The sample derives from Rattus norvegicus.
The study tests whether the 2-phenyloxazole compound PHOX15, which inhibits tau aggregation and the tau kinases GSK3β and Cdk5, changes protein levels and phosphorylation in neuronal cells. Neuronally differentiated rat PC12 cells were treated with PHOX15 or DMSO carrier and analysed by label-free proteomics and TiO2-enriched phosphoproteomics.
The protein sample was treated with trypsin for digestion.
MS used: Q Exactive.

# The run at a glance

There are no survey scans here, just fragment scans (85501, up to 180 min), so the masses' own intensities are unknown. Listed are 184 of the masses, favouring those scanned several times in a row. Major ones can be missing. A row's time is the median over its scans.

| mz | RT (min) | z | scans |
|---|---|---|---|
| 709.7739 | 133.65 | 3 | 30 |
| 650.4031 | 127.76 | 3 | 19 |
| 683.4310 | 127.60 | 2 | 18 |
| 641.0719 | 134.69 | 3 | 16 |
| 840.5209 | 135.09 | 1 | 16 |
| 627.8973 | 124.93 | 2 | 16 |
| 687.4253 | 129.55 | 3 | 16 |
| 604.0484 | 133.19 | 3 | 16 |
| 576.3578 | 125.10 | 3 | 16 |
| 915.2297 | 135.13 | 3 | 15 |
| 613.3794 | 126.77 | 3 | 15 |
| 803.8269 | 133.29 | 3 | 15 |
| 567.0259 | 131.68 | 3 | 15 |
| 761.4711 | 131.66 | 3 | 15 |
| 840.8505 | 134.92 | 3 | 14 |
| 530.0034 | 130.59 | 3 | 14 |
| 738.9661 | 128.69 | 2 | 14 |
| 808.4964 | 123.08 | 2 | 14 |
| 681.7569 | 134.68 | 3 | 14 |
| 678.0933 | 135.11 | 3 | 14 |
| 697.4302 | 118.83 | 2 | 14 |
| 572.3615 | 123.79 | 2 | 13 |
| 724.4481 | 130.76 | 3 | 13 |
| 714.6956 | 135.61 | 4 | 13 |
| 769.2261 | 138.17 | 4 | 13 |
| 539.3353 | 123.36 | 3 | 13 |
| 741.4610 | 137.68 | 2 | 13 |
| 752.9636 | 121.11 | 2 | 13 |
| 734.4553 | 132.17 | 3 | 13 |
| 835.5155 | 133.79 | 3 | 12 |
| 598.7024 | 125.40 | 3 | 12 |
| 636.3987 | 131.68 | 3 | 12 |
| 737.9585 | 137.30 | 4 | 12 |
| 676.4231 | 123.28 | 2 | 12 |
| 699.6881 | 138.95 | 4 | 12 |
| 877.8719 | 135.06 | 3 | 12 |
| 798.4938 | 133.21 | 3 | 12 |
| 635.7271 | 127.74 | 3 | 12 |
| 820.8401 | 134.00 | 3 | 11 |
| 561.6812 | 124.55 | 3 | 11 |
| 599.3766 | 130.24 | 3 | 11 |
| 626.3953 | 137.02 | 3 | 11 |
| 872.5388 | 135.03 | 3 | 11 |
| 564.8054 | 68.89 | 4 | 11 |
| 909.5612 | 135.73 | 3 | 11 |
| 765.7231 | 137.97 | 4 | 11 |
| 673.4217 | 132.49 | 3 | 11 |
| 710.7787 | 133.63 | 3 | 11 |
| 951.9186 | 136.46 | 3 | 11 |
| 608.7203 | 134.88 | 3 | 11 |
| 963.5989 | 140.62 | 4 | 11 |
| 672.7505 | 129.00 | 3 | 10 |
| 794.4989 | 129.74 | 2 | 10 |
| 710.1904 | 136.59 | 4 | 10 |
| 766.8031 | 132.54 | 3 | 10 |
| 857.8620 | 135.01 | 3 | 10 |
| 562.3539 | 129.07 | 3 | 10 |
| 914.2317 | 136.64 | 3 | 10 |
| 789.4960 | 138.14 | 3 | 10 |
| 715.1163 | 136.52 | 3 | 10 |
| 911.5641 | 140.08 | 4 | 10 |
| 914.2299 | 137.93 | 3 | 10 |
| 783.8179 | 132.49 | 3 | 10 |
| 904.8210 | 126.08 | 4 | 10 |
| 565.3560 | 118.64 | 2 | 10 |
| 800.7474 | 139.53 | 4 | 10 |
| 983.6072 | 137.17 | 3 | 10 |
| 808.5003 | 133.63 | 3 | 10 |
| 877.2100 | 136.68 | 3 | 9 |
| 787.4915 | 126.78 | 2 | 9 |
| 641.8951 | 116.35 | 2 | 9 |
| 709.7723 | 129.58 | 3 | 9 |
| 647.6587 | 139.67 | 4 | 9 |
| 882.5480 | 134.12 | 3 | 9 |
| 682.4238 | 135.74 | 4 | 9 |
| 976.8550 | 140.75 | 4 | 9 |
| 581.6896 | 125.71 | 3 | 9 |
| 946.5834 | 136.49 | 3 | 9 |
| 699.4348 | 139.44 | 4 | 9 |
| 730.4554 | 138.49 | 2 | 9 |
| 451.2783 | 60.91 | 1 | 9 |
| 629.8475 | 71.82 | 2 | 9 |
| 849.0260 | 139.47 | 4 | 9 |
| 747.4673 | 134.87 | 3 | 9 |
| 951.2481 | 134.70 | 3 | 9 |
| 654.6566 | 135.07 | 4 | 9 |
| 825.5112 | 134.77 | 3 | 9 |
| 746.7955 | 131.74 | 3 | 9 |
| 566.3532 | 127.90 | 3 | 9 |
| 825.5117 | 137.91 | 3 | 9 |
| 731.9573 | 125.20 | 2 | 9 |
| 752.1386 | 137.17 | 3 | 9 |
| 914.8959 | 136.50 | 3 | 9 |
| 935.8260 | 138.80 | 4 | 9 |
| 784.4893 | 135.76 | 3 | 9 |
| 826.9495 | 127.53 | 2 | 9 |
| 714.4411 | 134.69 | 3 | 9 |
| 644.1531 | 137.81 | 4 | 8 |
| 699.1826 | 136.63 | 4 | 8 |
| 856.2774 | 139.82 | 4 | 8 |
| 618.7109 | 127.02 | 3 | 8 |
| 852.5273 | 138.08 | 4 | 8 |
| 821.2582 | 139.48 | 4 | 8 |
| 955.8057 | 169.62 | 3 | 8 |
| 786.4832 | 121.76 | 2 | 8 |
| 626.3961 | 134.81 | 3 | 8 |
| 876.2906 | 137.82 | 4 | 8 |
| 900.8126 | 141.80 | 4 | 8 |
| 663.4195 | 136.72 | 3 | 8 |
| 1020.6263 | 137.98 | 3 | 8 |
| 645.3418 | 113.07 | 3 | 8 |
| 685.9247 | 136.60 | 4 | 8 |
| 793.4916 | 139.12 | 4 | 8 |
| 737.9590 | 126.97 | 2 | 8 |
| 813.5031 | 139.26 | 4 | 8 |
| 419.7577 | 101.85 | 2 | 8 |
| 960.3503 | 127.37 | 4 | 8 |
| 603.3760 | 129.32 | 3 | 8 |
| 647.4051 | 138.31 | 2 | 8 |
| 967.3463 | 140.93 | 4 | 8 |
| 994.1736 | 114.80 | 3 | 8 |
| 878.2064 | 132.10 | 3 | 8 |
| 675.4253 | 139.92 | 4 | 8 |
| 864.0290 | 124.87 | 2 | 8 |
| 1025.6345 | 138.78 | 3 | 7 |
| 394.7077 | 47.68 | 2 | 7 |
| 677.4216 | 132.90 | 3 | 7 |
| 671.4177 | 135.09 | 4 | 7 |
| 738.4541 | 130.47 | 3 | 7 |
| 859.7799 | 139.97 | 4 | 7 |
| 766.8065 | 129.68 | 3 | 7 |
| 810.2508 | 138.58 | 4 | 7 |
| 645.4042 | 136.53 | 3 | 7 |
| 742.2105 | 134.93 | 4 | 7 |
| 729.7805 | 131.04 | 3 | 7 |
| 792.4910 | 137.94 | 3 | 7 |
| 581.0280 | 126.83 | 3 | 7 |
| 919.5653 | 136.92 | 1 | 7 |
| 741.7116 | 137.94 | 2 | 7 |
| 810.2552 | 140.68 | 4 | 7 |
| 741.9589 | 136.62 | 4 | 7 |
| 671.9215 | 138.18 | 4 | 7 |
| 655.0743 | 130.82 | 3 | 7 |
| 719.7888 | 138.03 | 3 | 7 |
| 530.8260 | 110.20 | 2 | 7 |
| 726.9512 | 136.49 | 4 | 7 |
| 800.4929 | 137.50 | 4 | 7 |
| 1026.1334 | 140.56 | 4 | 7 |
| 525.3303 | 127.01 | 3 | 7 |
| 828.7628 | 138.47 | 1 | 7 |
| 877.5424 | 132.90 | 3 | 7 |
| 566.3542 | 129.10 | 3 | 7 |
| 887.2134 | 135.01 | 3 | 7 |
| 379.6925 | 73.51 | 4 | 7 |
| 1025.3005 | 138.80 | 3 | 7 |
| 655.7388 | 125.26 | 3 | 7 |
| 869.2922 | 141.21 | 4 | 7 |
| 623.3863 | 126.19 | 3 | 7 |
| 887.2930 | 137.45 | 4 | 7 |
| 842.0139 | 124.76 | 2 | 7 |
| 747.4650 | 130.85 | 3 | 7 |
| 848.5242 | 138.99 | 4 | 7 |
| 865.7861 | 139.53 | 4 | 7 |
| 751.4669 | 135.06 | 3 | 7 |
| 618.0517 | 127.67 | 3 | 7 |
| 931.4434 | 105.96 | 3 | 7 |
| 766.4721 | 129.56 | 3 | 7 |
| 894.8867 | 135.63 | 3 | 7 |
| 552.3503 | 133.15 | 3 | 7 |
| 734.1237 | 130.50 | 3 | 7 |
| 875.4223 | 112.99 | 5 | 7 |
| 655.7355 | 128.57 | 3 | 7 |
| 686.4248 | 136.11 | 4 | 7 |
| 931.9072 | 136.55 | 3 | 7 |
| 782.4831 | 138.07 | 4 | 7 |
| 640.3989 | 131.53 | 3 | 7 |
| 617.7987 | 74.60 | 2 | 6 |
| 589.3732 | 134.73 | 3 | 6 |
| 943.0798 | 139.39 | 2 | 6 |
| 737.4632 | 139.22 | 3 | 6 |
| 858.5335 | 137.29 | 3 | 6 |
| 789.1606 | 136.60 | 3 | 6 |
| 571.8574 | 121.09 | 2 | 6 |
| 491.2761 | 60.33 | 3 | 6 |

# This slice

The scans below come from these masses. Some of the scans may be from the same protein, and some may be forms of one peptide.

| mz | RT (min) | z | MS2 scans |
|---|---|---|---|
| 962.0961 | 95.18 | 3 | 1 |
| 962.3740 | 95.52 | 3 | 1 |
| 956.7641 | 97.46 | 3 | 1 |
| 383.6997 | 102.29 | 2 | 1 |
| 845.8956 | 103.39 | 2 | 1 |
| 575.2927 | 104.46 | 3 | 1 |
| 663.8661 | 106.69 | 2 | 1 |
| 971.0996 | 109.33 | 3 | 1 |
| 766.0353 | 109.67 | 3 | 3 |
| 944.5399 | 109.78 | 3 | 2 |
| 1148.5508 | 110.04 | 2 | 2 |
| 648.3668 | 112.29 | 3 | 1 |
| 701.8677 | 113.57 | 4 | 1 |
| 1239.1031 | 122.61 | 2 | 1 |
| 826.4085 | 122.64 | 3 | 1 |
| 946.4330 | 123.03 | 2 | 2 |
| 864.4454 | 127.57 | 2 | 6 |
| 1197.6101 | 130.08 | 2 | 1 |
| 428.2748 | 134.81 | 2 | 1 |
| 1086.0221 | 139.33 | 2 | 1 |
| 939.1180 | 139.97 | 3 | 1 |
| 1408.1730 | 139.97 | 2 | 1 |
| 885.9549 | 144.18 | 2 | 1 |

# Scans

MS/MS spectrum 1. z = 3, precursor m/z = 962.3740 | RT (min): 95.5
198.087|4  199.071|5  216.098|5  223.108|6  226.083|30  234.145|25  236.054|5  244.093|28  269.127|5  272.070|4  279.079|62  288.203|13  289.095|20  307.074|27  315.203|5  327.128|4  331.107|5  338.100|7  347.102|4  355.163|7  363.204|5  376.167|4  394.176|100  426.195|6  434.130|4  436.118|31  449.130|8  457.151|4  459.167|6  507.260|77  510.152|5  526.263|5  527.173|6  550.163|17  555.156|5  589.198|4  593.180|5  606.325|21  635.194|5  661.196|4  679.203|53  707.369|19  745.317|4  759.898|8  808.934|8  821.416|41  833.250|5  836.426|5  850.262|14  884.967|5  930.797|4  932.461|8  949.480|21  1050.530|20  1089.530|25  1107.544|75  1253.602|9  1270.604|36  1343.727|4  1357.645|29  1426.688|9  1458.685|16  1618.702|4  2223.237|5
Top hit: C(+39.99)YENENGEC(+57.02)QC(+57.02)TSYGTQNTVIC(+57.02)SK, moderate
Peak annotations:
394.176	y3
507.260	y4
1107.544	y10
279.079	a2
679.203	b5
821.416	y7
1270.604	y11
436.118	b3
226.083	int. EN-H2O
1357.645	y12
244.093	int. EN
307.074	b2
234.145	y2
1089.530	y10-H2O
606.325	y5
949.480	y8
289.095	int. C(+57.02)Q
1050.530	y9
707.369	y6
550.163	b4
1458.685	y13
850.262	b7
1253.602	y11-NH3
932.461	y8-NH3
449.130	int. C(+57.02)QC(+57.02)
833.250	b7-NH3
216.098	int. NT
198.087	int. NT-H2O
1618.702	y14
347.102	int. GEC(+57.02)
661.196	b5-H2O
376.167	y3-H2O

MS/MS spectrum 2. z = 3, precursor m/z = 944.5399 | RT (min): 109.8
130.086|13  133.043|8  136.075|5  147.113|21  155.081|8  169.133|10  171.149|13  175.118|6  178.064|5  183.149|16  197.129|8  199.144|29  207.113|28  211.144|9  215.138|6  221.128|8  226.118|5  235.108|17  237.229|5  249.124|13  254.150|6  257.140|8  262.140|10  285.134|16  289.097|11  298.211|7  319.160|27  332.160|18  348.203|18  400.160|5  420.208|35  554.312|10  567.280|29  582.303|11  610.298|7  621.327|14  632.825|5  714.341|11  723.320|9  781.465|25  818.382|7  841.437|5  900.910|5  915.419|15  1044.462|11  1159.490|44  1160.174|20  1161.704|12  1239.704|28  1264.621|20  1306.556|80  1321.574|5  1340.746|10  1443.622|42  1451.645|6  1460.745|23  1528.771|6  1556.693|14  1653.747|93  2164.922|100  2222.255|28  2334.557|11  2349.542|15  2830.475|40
Top hit: LTAGLGPPPTPAAVGLDAAGPLLPGRPQVK, weak
Peak annotations:
2222.255	y23
781.465	y7
147.113	y1
130.086	y1-NH3
1161.704	y11
197.129	b2-H2O
215.138	b2

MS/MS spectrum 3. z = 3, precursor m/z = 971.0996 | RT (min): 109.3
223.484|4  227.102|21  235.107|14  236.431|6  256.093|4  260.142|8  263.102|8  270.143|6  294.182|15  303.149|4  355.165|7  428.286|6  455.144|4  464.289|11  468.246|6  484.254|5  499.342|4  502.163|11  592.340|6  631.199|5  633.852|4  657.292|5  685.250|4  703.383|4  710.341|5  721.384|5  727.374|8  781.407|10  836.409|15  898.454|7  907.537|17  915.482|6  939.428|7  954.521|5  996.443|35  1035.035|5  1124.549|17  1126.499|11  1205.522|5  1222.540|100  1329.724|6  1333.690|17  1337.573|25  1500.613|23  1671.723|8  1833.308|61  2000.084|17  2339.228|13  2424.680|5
Top hit: (+43.01)-MKPEGAIQNNDGLYDPEC(+57.02)DEQGLFK, moderate
Peak annotations:
1222.540	y10
996.443	y8
1337.573	y11
1500.613	y12
227.102	int. PE
836.409	y7
294.182	y2
502.163	int. DPEC(+57.02)
464.289	y4
1671.723	b15-H2O
898.454	b8
592.340	y5
468.246	int. PEGAI
1205.522	y10-NH3
631.199	int. PEC(+57.02)DE
721.384	y6
657.292	b6
703.383	y6-H2O
303.149	b2

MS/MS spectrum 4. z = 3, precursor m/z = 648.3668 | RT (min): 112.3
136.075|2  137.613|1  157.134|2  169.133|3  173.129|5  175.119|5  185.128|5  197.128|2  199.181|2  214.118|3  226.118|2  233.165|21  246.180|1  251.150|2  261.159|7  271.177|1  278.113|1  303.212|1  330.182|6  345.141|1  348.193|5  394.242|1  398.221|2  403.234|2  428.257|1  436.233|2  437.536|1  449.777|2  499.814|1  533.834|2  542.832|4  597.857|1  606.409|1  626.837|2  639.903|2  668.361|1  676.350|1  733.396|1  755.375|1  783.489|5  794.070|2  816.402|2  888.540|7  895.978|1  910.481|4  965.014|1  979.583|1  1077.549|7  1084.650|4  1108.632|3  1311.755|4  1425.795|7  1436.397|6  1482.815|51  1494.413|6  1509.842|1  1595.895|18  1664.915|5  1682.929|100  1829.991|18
Top hit: LFSIGNSVEGRPLWVLR, very strong
Peak annotations:
1682.929	y15
1482.815	y13
233.165	a2
1829.991	y16
1595.895	y14
1425.795	y12
261.159	b2
330.182	b3-H2O
175.119	y1
1664.915	y15-H2O
348.193	b3
783.489	y6
1311.755	y11
1108.632	y9-NH3
979.583	y8-NH3
733.396	y13-NH3^2
271.177	y2-NH3

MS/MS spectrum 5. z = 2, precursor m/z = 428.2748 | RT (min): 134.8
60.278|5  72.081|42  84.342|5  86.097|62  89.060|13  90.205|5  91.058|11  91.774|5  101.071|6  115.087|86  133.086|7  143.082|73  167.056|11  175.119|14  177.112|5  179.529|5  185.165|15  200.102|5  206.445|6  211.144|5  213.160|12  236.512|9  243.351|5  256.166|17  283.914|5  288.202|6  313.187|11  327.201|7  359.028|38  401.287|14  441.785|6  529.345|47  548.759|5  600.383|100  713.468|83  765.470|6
Top hit: (+43.01)-VLAQLLR, strong
Peak annotations:
600.383	y5
115.087	a1
713.468	y6
143.082	b1
86.097	imm(L/I)
529.345	y4
72.081	imm(V)
256.166	b2
401.287	y3
175.119	y1
313.187	int. LAQ
327.201	b3
101.071	imm(Q)
288.202	y2
200.102	int. AQ

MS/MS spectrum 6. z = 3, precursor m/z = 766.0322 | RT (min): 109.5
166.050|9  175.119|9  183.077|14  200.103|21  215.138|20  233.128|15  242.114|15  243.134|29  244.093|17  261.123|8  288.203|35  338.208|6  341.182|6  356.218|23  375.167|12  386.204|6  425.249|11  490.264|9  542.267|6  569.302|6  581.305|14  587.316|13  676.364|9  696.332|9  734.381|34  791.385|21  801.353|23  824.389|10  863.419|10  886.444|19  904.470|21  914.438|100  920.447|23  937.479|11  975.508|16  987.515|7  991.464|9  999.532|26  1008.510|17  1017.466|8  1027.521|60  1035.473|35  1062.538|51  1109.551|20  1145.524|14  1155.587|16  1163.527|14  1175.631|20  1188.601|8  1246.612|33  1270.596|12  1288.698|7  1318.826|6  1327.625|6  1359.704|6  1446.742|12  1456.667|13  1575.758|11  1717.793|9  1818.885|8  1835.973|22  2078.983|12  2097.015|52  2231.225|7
Top hit: AQPYNFESLHTALQDTFASR, strong
Peak annotations:
2097.015	y18
1246.612	y11
920.447	y8-NH3
200.103	b2
1109.551	y10
1008.510	y9
183.077	b2-NH3
581.305	y5
375.167	int. PYN
2078.983	y18-H2O
1270.596	b11-H2O
1446.742	y13
937.479	y8
824.389	y7
175.119	y1
991.464	y17-H2O^2
696.332	y6
1818.885	y16-H2O
1359.704	y12
Another precursor seems to contribute: ELLLSAIDSVNAASK (2+, m/z 765.92): b2 243.134, b3 356.218, y5 490.264, y7 676.364, y8 791.385, y9 904.470, y10 975.508, y11 1062.538, y12 1175.631

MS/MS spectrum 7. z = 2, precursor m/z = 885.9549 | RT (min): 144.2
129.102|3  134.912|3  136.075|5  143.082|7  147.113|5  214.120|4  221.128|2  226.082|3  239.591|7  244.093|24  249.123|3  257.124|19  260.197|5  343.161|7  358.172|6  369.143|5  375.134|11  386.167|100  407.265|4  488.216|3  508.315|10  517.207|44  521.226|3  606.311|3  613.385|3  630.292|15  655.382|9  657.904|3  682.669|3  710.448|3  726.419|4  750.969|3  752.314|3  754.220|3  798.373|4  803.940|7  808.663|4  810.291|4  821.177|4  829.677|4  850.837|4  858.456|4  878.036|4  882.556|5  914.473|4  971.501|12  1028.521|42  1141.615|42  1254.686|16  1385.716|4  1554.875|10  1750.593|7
Top hit: (+43.01)-VNEMIIGGGMAFTFLK, strong
Peak annotations:
386.167	b3
517.207	b4
1141.615	y11
1028.521	y10
244.093	int. NE
257.124	b2
1254.686	y12
630.292	b5
971.501	y9
375.134	int. NEM
508.315	y4
655.382	y5
143.082	b1
358.172	a3
369.143	b3-NH3
147.113	y1
260.197	y2
914.473	y8
726.419	y6
407.265	y3
129.102	y1-H2O
226.082	int. NE-H2O
488.216	int. NEMI
249.123	int. FT
221.128	int. FT-CO

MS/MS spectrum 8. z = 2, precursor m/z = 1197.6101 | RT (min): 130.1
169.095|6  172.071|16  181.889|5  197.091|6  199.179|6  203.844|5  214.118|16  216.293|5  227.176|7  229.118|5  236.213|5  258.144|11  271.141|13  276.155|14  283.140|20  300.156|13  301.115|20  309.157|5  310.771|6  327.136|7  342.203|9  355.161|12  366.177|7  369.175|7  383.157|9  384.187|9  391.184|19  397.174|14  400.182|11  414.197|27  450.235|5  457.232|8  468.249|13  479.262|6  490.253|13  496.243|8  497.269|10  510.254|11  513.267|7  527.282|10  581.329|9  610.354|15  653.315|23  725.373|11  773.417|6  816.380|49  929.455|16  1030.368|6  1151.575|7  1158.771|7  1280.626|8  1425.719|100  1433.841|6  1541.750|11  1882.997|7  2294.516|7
Top hit: VNGELLDLDPGQTLIYYVDEK, very strong
Peak annotations:
1425.719	y12
816.380	y6
414.197	int. NGEL
653.315	y5
301.115	int. NGE
283.140	int. PGQ
391.184	y3
214.118	b2
172.071	int. NG
929.455	y7
610.354	int. PGQTLI
276.155	y2
300.156	int. GEL
490.253	y4
271.141	b3
400.182	b4
258.144	y2-H2O
497.269	int. PGQTL
384.187	int. PGQT
342.203	int. LLD
383.157	b4-NH3
496.243	b5-NH3
457.232	int. LDLD
513.267	b5
327.136	int. YY
227.176	int. LL
199.179	int. LL-CO
197.091	b2-NH3
229.118	int. LD

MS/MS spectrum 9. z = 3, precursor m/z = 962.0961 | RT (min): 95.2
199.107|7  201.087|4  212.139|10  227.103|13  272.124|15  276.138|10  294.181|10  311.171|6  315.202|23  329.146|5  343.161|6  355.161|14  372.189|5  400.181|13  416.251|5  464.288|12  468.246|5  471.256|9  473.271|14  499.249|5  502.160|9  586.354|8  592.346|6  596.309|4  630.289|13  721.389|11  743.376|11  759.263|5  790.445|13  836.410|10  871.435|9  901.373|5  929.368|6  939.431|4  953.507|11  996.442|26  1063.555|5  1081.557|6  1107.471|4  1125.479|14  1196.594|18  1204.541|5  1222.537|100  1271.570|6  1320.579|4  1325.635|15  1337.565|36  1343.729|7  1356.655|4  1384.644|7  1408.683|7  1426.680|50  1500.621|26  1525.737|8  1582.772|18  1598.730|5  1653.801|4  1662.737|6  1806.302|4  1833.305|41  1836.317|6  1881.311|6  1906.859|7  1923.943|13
Top hit: M(+15.99)KPEGAIQNNDGLYDPEC(+57.02)DEQGLFK, very strong
Peak annotations:
1222.537	y10
1337.565	y11
996.442	y8
1500.621	y12
355.161	int. PEGA
1125.479	y9
227.103	int. PE
630.289	b6
400.181	int. NDGL
464.288	y4
721.389	y6
743.376	b7
294.181	y2
212.139	b2-CH4SO
836.410	y7
276.138	b2
502.160	int. DPEC(+57.02)
871.435	b8
1384.644	b13
199.107	int. PE-CO
1271.570	b12
1662.737	b15
592.346	y5
372.189	b7^2
759.263	int. PEC(+57.02)DEQ
468.246	int. PEGAI
1598.730	b15-CH4SO
1204.541	y10-H2O
1107.471	y9-H2O
1356.655	a13

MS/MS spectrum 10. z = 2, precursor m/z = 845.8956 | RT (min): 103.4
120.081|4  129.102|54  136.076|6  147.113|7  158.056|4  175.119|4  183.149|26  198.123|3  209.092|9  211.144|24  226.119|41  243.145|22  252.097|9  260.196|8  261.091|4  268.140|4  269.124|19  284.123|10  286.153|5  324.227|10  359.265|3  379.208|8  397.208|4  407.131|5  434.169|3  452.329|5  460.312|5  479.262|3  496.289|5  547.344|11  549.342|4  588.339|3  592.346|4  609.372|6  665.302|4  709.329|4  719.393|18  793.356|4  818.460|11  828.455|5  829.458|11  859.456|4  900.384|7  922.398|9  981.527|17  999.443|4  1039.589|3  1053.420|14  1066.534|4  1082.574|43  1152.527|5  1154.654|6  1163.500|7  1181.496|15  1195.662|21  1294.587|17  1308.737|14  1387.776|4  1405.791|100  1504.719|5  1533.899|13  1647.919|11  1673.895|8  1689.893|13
Top hit: DAPILQMEQNGDFGR, strong
Peak annotations:
1294.587	y11
1181.496	y10
284.123	b3
922.398	y8
379.208	y3
1163.500	y10-H2O
1504.719	y13
120.081	imm(F)
793.356	y7
397.208	b4
175.119	y1
665.302	y6

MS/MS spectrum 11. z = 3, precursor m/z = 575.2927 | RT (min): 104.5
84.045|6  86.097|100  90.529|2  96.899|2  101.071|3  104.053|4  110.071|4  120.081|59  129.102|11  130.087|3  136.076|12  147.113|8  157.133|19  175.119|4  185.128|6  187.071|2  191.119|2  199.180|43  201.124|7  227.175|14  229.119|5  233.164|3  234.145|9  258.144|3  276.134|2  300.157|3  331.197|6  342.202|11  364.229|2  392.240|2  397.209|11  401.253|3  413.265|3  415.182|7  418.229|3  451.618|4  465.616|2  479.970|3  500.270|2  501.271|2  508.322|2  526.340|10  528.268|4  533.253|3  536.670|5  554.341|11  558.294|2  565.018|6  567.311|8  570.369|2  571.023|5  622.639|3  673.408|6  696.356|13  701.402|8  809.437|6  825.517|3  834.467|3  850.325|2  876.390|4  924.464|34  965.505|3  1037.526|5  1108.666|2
Top hit: RGIGGIFFDDLDSPSK, very strong
Peak annotations:
86.097	imm(L/I)
120.081	imm(F)
342.202	b7-H2O^2
554.341	b6
129.102	y1-H2O
234.145	y2
701.402	b7
147.113	y1
201.124	int. DL-CO
331.197	y3
229.119	int. DL
876.390	y8
418.229	y4
533.253	y5
130.087	y1-NH3
Another precursor seems to contribute: LLDIEGLYSK (2+, m/z 575.82): b2 227.175, y3 397.209, y5 567.311, y6 696.356, y7 809.437, y8 924.464

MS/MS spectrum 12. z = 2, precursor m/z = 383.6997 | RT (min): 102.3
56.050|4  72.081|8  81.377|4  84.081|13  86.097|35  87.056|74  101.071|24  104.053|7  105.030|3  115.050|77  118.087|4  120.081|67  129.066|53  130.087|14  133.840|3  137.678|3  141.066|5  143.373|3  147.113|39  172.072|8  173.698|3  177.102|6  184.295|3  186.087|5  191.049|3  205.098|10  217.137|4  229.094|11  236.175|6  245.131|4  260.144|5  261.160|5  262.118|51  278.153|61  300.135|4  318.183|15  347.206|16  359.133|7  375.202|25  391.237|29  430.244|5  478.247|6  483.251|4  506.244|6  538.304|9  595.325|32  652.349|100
Top hit: (+43.01)-AGGFLMK, strong
Peak annotations:
652.349	y6
115.050	b1
87.056	a1
120.081	imm(F)
278.153	y2
262.118	int. GGF
147.113	y1
86.097	imm(L/I)
595.325	y5
391.237	y3
375.202	int. GGFL
318.183	int. GFL
130.087	y1-NH3
84.081	imm(K-NH3)
229.094	b3
205.098	int. GF
538.304	y4
172.072	b2
104.053	imm(M)
177.102	int. GF-CO
261.160	int. FL
260.144	y2-H2O
217.137	int. LM-CO
245.131	int. LM

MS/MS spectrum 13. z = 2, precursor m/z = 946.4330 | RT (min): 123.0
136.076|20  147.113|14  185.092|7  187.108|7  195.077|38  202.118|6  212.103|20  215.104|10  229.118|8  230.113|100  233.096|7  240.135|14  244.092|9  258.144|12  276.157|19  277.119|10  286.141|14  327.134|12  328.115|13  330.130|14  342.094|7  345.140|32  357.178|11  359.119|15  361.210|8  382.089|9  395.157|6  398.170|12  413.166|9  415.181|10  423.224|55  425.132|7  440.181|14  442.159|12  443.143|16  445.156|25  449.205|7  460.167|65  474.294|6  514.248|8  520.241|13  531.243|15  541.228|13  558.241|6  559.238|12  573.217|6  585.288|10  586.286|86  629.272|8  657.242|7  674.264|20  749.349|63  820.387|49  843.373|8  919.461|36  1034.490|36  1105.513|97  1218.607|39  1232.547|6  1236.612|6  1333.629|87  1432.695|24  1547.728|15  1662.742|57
Top hit: TQDDVDIADVAYYFEK, very strong
Peak annotations:
230.113	b2
1105.513	y9
1333.629	y11
586.286	y4
460.167	b4
749.349	y5
1662.742	y14
423.224	y3
820.387	y6
1218.607	y10
919.461	y7
1034.490	y8
345.140	b3
445.156	int. DDVD
1432.695	y12
212.103	b2-H2O
136.076	imm(Y)
674.264	b6
276.157	y2
443.143	b4-NH3
531.243	a5
359.119	int. QDD
1547.728	y13
147.113	y1
286.141	int. ADV
330.130	int. DDV
440.181	int. YFE
541.228	b5-H2O
328.115	b3-NH3
327.134	b3-H2O
258.144	y2-H2O
559.238	b5
398.170	int. AYY
442.159	b4-H2O
357.178	int. ADVA
277.119	int. FE
215.104	int. DV
415.181	int. DIAD
244.092	int. QD
229.118	int. DI
187.108	int. DV-CO
657.242	b6-NH3
449.205	int. DVAY
202.118	a2
Another precursor seems to contribute: EMAEIRDQMQQQLNDYEQLLDVK (3+, m/z 946.45): y3 361.210, y4 474.294, b10 1232.547, y10 1236.612

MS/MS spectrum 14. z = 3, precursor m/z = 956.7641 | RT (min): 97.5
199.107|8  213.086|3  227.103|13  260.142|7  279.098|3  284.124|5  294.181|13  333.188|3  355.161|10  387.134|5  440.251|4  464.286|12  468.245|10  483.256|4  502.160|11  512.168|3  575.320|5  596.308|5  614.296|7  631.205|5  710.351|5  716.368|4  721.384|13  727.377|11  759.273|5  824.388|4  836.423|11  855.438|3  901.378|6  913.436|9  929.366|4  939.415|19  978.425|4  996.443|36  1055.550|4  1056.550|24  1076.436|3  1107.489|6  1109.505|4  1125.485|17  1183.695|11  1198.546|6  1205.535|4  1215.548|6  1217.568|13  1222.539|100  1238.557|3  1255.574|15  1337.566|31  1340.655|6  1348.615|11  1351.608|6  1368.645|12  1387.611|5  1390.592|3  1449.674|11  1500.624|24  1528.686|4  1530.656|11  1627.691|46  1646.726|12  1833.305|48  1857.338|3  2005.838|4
Compared with scan 9, this peptide measures about 16.00 Da lighter. Shared peaks include scan 9's y4, y6, y7, y8, y9, y10, y11 and y12. Moved by the same mass: that scan's b2 to 260.142, b6 to 614.296, b7 to 727.377, b8 to 855.438, b12 to 1255.574.
Top hit: MKPEGAIQNNDGLYDPEC(+57.02)DEQGLFK, very strong
Peak annotations:
1222.539	y10
996.443	y8
1337.566	y11
1500.624	y12
1125.485	y9
1255.574	b12
227.103	int. PE
294.181	y2
721.384	y6
1368.645	b13
464.286	y4
1646.726	b15
727.377	b7
502.160	int. DPEC(+57.02)
836.423	y7
355.161	int. PEGA
468.245	int. PEGAI
199.107	int. PE-CO
260.142	b2
614.296	b6
1198.546	b11
1340.655	a13
387.134	int. PEC(+57.02)
631.205	int. PEC(+57.02)DE
575.320	y5-NH3
284.124	int. PEG
710.351	b7-NH3
978.425	y8-H2O
855.438	b8
1238.557	b12-NH3
213.086	int. DP
279.098	int. YD

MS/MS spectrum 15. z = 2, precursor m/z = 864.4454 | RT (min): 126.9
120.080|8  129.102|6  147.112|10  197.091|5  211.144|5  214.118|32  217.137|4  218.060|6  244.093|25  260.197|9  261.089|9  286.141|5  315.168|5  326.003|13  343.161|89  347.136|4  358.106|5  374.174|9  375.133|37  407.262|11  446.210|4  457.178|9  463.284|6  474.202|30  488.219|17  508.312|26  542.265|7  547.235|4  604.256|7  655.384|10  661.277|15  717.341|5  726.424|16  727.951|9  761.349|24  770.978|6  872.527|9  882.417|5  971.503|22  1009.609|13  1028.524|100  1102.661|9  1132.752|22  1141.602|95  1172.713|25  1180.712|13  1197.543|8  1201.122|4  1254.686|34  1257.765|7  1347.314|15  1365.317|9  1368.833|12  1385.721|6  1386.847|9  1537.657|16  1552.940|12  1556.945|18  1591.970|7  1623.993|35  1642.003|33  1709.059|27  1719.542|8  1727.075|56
Relative to scan 7, the neutral mass is about 43.02 Da lighter. Recurring here: scan 7's y3, y4, y5, y6, y9, y10, y11 and y12.
Top hit: VNEMIIGGGMAFTFLK, very strong
Peak annotations:
1028.524	y10
1141.602	y11
343.161	b3
375.133	int. NEM
1254.686	y12
214.118	b2
474.202	b4
508.312	y4
244.093	int. NE
971.503	y9
488.219	int. NEMI
726.424	y6
407.262	y3
655.384	y5
147.112	y1
457.178	b4-NH3
261.089	int. EM
260.197	y2
374.174	int. EMI
120.080	imm(F)
129.102	y1-H2O
1385.721	y13
315.168	a3
197.091	b2-NH3

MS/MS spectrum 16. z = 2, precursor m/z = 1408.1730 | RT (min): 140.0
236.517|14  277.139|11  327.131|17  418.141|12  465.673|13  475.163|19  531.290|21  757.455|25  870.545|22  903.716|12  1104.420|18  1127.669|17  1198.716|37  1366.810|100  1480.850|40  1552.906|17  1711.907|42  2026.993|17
Top hit: (+43.01)-DC(+57.02)VGSEVENAC(+57.02)ANPAAGTVILLENLR, weak
Peak annotations:
1366.810	y13
1711.907	y16
1480.850	y14
1198.716	y11
757.455	y6
870.545	y7
531.290	y4
475.163	b4
1104.420	b10
1127.669	y10
418.141	b3

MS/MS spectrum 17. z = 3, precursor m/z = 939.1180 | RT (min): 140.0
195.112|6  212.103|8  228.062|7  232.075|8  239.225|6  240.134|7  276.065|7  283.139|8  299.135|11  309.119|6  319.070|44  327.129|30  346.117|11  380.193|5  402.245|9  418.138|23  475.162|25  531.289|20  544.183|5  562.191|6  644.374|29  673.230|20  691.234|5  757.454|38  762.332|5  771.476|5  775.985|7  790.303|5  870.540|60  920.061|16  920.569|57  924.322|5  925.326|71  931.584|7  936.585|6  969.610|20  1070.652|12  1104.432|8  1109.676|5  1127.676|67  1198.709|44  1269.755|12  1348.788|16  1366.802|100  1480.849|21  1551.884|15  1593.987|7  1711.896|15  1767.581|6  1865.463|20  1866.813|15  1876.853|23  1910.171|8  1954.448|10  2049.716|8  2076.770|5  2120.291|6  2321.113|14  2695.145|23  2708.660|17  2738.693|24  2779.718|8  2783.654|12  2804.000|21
Top hit: (+43.01)-DC(+57.02)VGSEVENAC(+57.02)ANPAAGTVILLENLR, strong
Peak annotations:
1366.802	y13
1127.676	y10
870.540	y7
1198.709	y11
319.070	b2
757.454	y6
644.374	y5
475.162	b4
418.138	b3
1480.849	y14
969.610	y8
531.289	y4
673.230	b6-H2O
1348.788	y13-H2O
1551.884	y15
1711.896	y16
1070.652	y9
1269.755	y12
346.117	int. NAC(+57.02)
402.245	y3
1104.432	b10
212.103	int. NP
283.139	int. ANP
232.075	int. AC(+57.02)
240.134	int. PAA
562.191	b5
1109.676	y10-H2O
790.303	b7
544.183	b5-H2O
691.234	b6

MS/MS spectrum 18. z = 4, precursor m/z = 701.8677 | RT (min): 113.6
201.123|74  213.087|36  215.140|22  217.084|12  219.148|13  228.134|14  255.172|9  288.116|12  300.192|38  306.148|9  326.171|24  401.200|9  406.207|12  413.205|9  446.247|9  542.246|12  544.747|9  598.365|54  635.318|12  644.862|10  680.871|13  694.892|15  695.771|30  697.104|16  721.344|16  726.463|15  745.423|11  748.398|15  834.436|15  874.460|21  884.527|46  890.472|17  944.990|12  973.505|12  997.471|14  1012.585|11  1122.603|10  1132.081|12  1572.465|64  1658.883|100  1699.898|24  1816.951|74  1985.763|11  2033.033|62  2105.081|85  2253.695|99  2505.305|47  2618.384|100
Top hit: SLVFPDLSEASGVDDLFQSAKPRPTK, strong
Peak annotations:
1658.883	y15
1816.951	y17
201.123	b2
2033.033	y19
598.365	y5
884.527	y8
300.192	b3
326.171	int. PDL
726.463	y6
973.505	y18^2
542.246	int. PDLSE
288.116	int. SEA
1012.585	y9
413.205	int. PDLS
401.200	int. LSEA
Another precursor seems to contribute: EHAPSIIFMDEIDSIGSSR (3+, m/z 702.01): y4 406.207, b6 635.318, y7 721.344, b7 748.398, y8 834.436

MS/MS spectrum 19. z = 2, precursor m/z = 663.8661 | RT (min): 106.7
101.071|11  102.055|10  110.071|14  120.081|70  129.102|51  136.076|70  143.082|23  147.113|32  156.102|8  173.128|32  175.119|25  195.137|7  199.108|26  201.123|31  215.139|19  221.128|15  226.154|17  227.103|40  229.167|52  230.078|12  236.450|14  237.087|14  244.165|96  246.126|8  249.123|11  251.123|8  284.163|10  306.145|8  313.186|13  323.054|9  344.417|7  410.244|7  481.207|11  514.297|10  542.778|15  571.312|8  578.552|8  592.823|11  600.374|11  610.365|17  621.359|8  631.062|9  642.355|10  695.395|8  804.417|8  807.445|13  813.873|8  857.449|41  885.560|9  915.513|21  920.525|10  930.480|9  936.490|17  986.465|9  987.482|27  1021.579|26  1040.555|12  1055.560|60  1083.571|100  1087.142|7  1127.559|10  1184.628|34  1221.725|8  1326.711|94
Top hit: (+43.01)-VYTIRPYFPK, strong
Peak annotations:
1083.571	b8
244.165	y2
1326.711	p
136.076	imm(Y)
120.081	imm(F)
1055.560	a8
129.102	y1-H2O
1184.628	y9
147.113	y1
1021.579	y8
143.082	b1
226.154	y2-H2O
936.490	b7
807.445	y6
592.823	y9^2
920.525	y7
306.145	b2

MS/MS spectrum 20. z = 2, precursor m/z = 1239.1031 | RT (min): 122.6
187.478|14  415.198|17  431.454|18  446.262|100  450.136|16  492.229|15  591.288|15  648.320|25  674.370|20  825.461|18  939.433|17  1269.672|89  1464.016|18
Top hit: ALFC(+57.02)GVTC(+57.02)ALDPDGNLVLDPTTK, weak
Peak annotations:
446.262	y4
1269.672	y12
648.320	b6
674.370	y6
492.229	b4

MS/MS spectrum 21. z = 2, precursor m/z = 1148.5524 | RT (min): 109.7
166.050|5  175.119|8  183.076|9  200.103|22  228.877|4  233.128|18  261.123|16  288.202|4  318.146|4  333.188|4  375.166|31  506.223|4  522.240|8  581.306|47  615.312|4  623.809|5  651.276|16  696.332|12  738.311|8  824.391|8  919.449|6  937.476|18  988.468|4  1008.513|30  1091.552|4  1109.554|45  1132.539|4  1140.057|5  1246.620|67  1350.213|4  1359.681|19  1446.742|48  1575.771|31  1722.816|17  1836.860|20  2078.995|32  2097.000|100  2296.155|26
The same neutral mass as scan 6, in a different charge state and at about the same time. The peaks in common include scan 6's y6, y7, y8, y9, y10, y11, y13 and y18.
Top hit: AQPYNFESLHTALQDTFASR, very strong
Peak annotations:
2097.000	y18
1246.620	y11
1446.742	y13
581.306	y5
1109.554	y10
2078.995	y18-H2O
375.166	int. PYN
1575.771	y14
1008.513	y9
200.103	b2
937.476	y8
233.128	int. PY-CO
651.276	int. PYNFE
261.123	int. PY
696.332	y6
183.076	b2-NH3
175.119	y1
738.311	int. PYNFES
824.391	y7
1140.057	p-NH3^2
623.809	y11^2
1091.552	y10-H2O
333.188	y3

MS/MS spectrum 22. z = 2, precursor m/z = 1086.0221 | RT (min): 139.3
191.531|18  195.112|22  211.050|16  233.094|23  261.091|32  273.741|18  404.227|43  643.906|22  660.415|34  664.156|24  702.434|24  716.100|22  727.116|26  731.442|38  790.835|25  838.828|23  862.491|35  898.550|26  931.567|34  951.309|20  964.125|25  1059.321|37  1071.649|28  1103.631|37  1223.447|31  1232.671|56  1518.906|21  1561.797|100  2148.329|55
Top hit: EMYSVEEAEQLMTLISAAR, strong
Peak annotations:
1561.797	y14
1232.671	y11
404.227	y4
731.442	y7
1103.631	y10
862.491	y8
261.091	b2
233.094	a2

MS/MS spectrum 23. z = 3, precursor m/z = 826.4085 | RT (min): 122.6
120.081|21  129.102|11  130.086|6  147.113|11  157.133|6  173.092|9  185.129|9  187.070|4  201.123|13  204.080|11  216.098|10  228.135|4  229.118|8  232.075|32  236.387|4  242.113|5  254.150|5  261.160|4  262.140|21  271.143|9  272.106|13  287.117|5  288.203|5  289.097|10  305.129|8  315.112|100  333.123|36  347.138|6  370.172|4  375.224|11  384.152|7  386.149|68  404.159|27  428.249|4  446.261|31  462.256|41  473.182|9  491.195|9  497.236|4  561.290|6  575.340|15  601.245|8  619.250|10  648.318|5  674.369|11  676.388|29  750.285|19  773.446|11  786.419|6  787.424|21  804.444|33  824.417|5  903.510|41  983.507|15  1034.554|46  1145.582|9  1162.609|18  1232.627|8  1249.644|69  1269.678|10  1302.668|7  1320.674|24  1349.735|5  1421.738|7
Top hit: ALFC(+57.02)GVTC(+57.02)ALDPDGNLVLDPTTK, strong
Peak annotations:
446.261	y4
120.081	imm(F)
773.446	y7
147.113	y1
129.102	y1-H2O
674.369	y6
1269.678	y12
185.129	b2
130.086	y1-NH3
561.290	y5
157.133	a2
648.318	b6
428.249	y4-H2O

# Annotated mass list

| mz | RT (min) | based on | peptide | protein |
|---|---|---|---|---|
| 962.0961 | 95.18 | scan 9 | M(+15.99)KPEGAIQNNDGLYDPEC(+57.02)DEQGLFK | Epcam |
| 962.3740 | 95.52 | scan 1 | C(+39.99)YENENGEC(+57.02)QC(+57.02)TSYGTQNTVIC(+57.02)SK (uncertain) | Epcam, if the peptide is right |
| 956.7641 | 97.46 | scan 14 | MKPEGAIQNNDGLYDPEC(+57.02)DEQGLFK | Epcam |
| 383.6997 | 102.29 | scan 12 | (+43.01)-AGGFLMK | Pgk1 |
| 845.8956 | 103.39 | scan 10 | DAPILQMEQNGDFGR | Larp4 |
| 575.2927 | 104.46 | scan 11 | RGIGGIFFDDLDSPSK | Cpox |
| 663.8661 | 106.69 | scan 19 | (+43.01)-VYTIRPYFPK | Oga |
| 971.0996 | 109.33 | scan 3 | (+43.01)-MKPEGAIQNNDGLYDPEC(+57.02)DEQGLFK (uncertain) | Epcam, if the peptide is right |
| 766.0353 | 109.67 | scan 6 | AQPYNFESLHTALQDTFASR | Epcam |
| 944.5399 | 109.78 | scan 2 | LTAGLGPPPTPAAVGLDAAGPLLPGRPQVK (uncertain) | Cpd, if the peptide is right |
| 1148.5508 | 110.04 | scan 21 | AQPYNFESLHTALQDTFASR | Epcam |
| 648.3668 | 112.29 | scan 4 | LFSIGNSVEGRPLWVLR | Cpd |
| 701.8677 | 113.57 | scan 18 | SLVFPDLSEASGVDDLFQSAKPRPTK | Washc2 |
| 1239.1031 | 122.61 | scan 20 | ALFC(+57.02)GVTC(+57.02)ALDPDGNLVLDPTTK (uncertain) | Exosc5, if the peptide is right |
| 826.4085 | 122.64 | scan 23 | ALFC(+57.02)GVTC(+57.02)ALDPDGNLVLDPTTK | Exosc5 |
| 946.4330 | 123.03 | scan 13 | TQDDVDIADVAYYFEK | Epcam |
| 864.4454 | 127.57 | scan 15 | VNEMIIGGGMAFTFLK | Pgk1 |
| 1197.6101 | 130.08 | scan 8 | VNGELLDLDPGQTLIYYVDEK | Epcam |
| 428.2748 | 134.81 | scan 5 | (+43.01)-VLAQLLR | Pcsk1n |
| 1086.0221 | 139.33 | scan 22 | EMYSVEEAEQLMTLISAAR | Oga |
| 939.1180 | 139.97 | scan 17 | (+43.01)-DC(+57.02)VGSEVENAC(+57.02)ANPAAGTVILLENLR | Pgk1 |
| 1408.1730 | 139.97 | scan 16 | (+43.01)-DC(+57.02)VGSEVENAC(+57.02)ANPAAGTVILLENLR (only a guess) | Pgk1, if the peptide is right |
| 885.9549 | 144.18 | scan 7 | (+43.01)-VNEMIIGGGMAFTFLK | Pgk1 |

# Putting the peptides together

- Scans 6, 8, 9, 13, 14 and 21: 4 peptides of Epithelial cell adhesion molecule (Epcam, O55159). These scans cover residues 82-106, 154-173, 203-218 and 236-256 of its 315 residues. Scans 1 and 3 may belong here too.
- Scans 7, 12, 15 and 17: 3 peptides of Phosphoglycerate kinase 1 (Pgk1, P16617). These scans cover residues 98-123, 185-191 and 231-246 of its 417 residues. Scan 16 may belong here too.
- Scans 19 and 22: 2 peptides of Protein O-GlcNAcase (Oga, Q8VIJ5). These scans cover residues 109-127 and 714-723 of its 916 residues.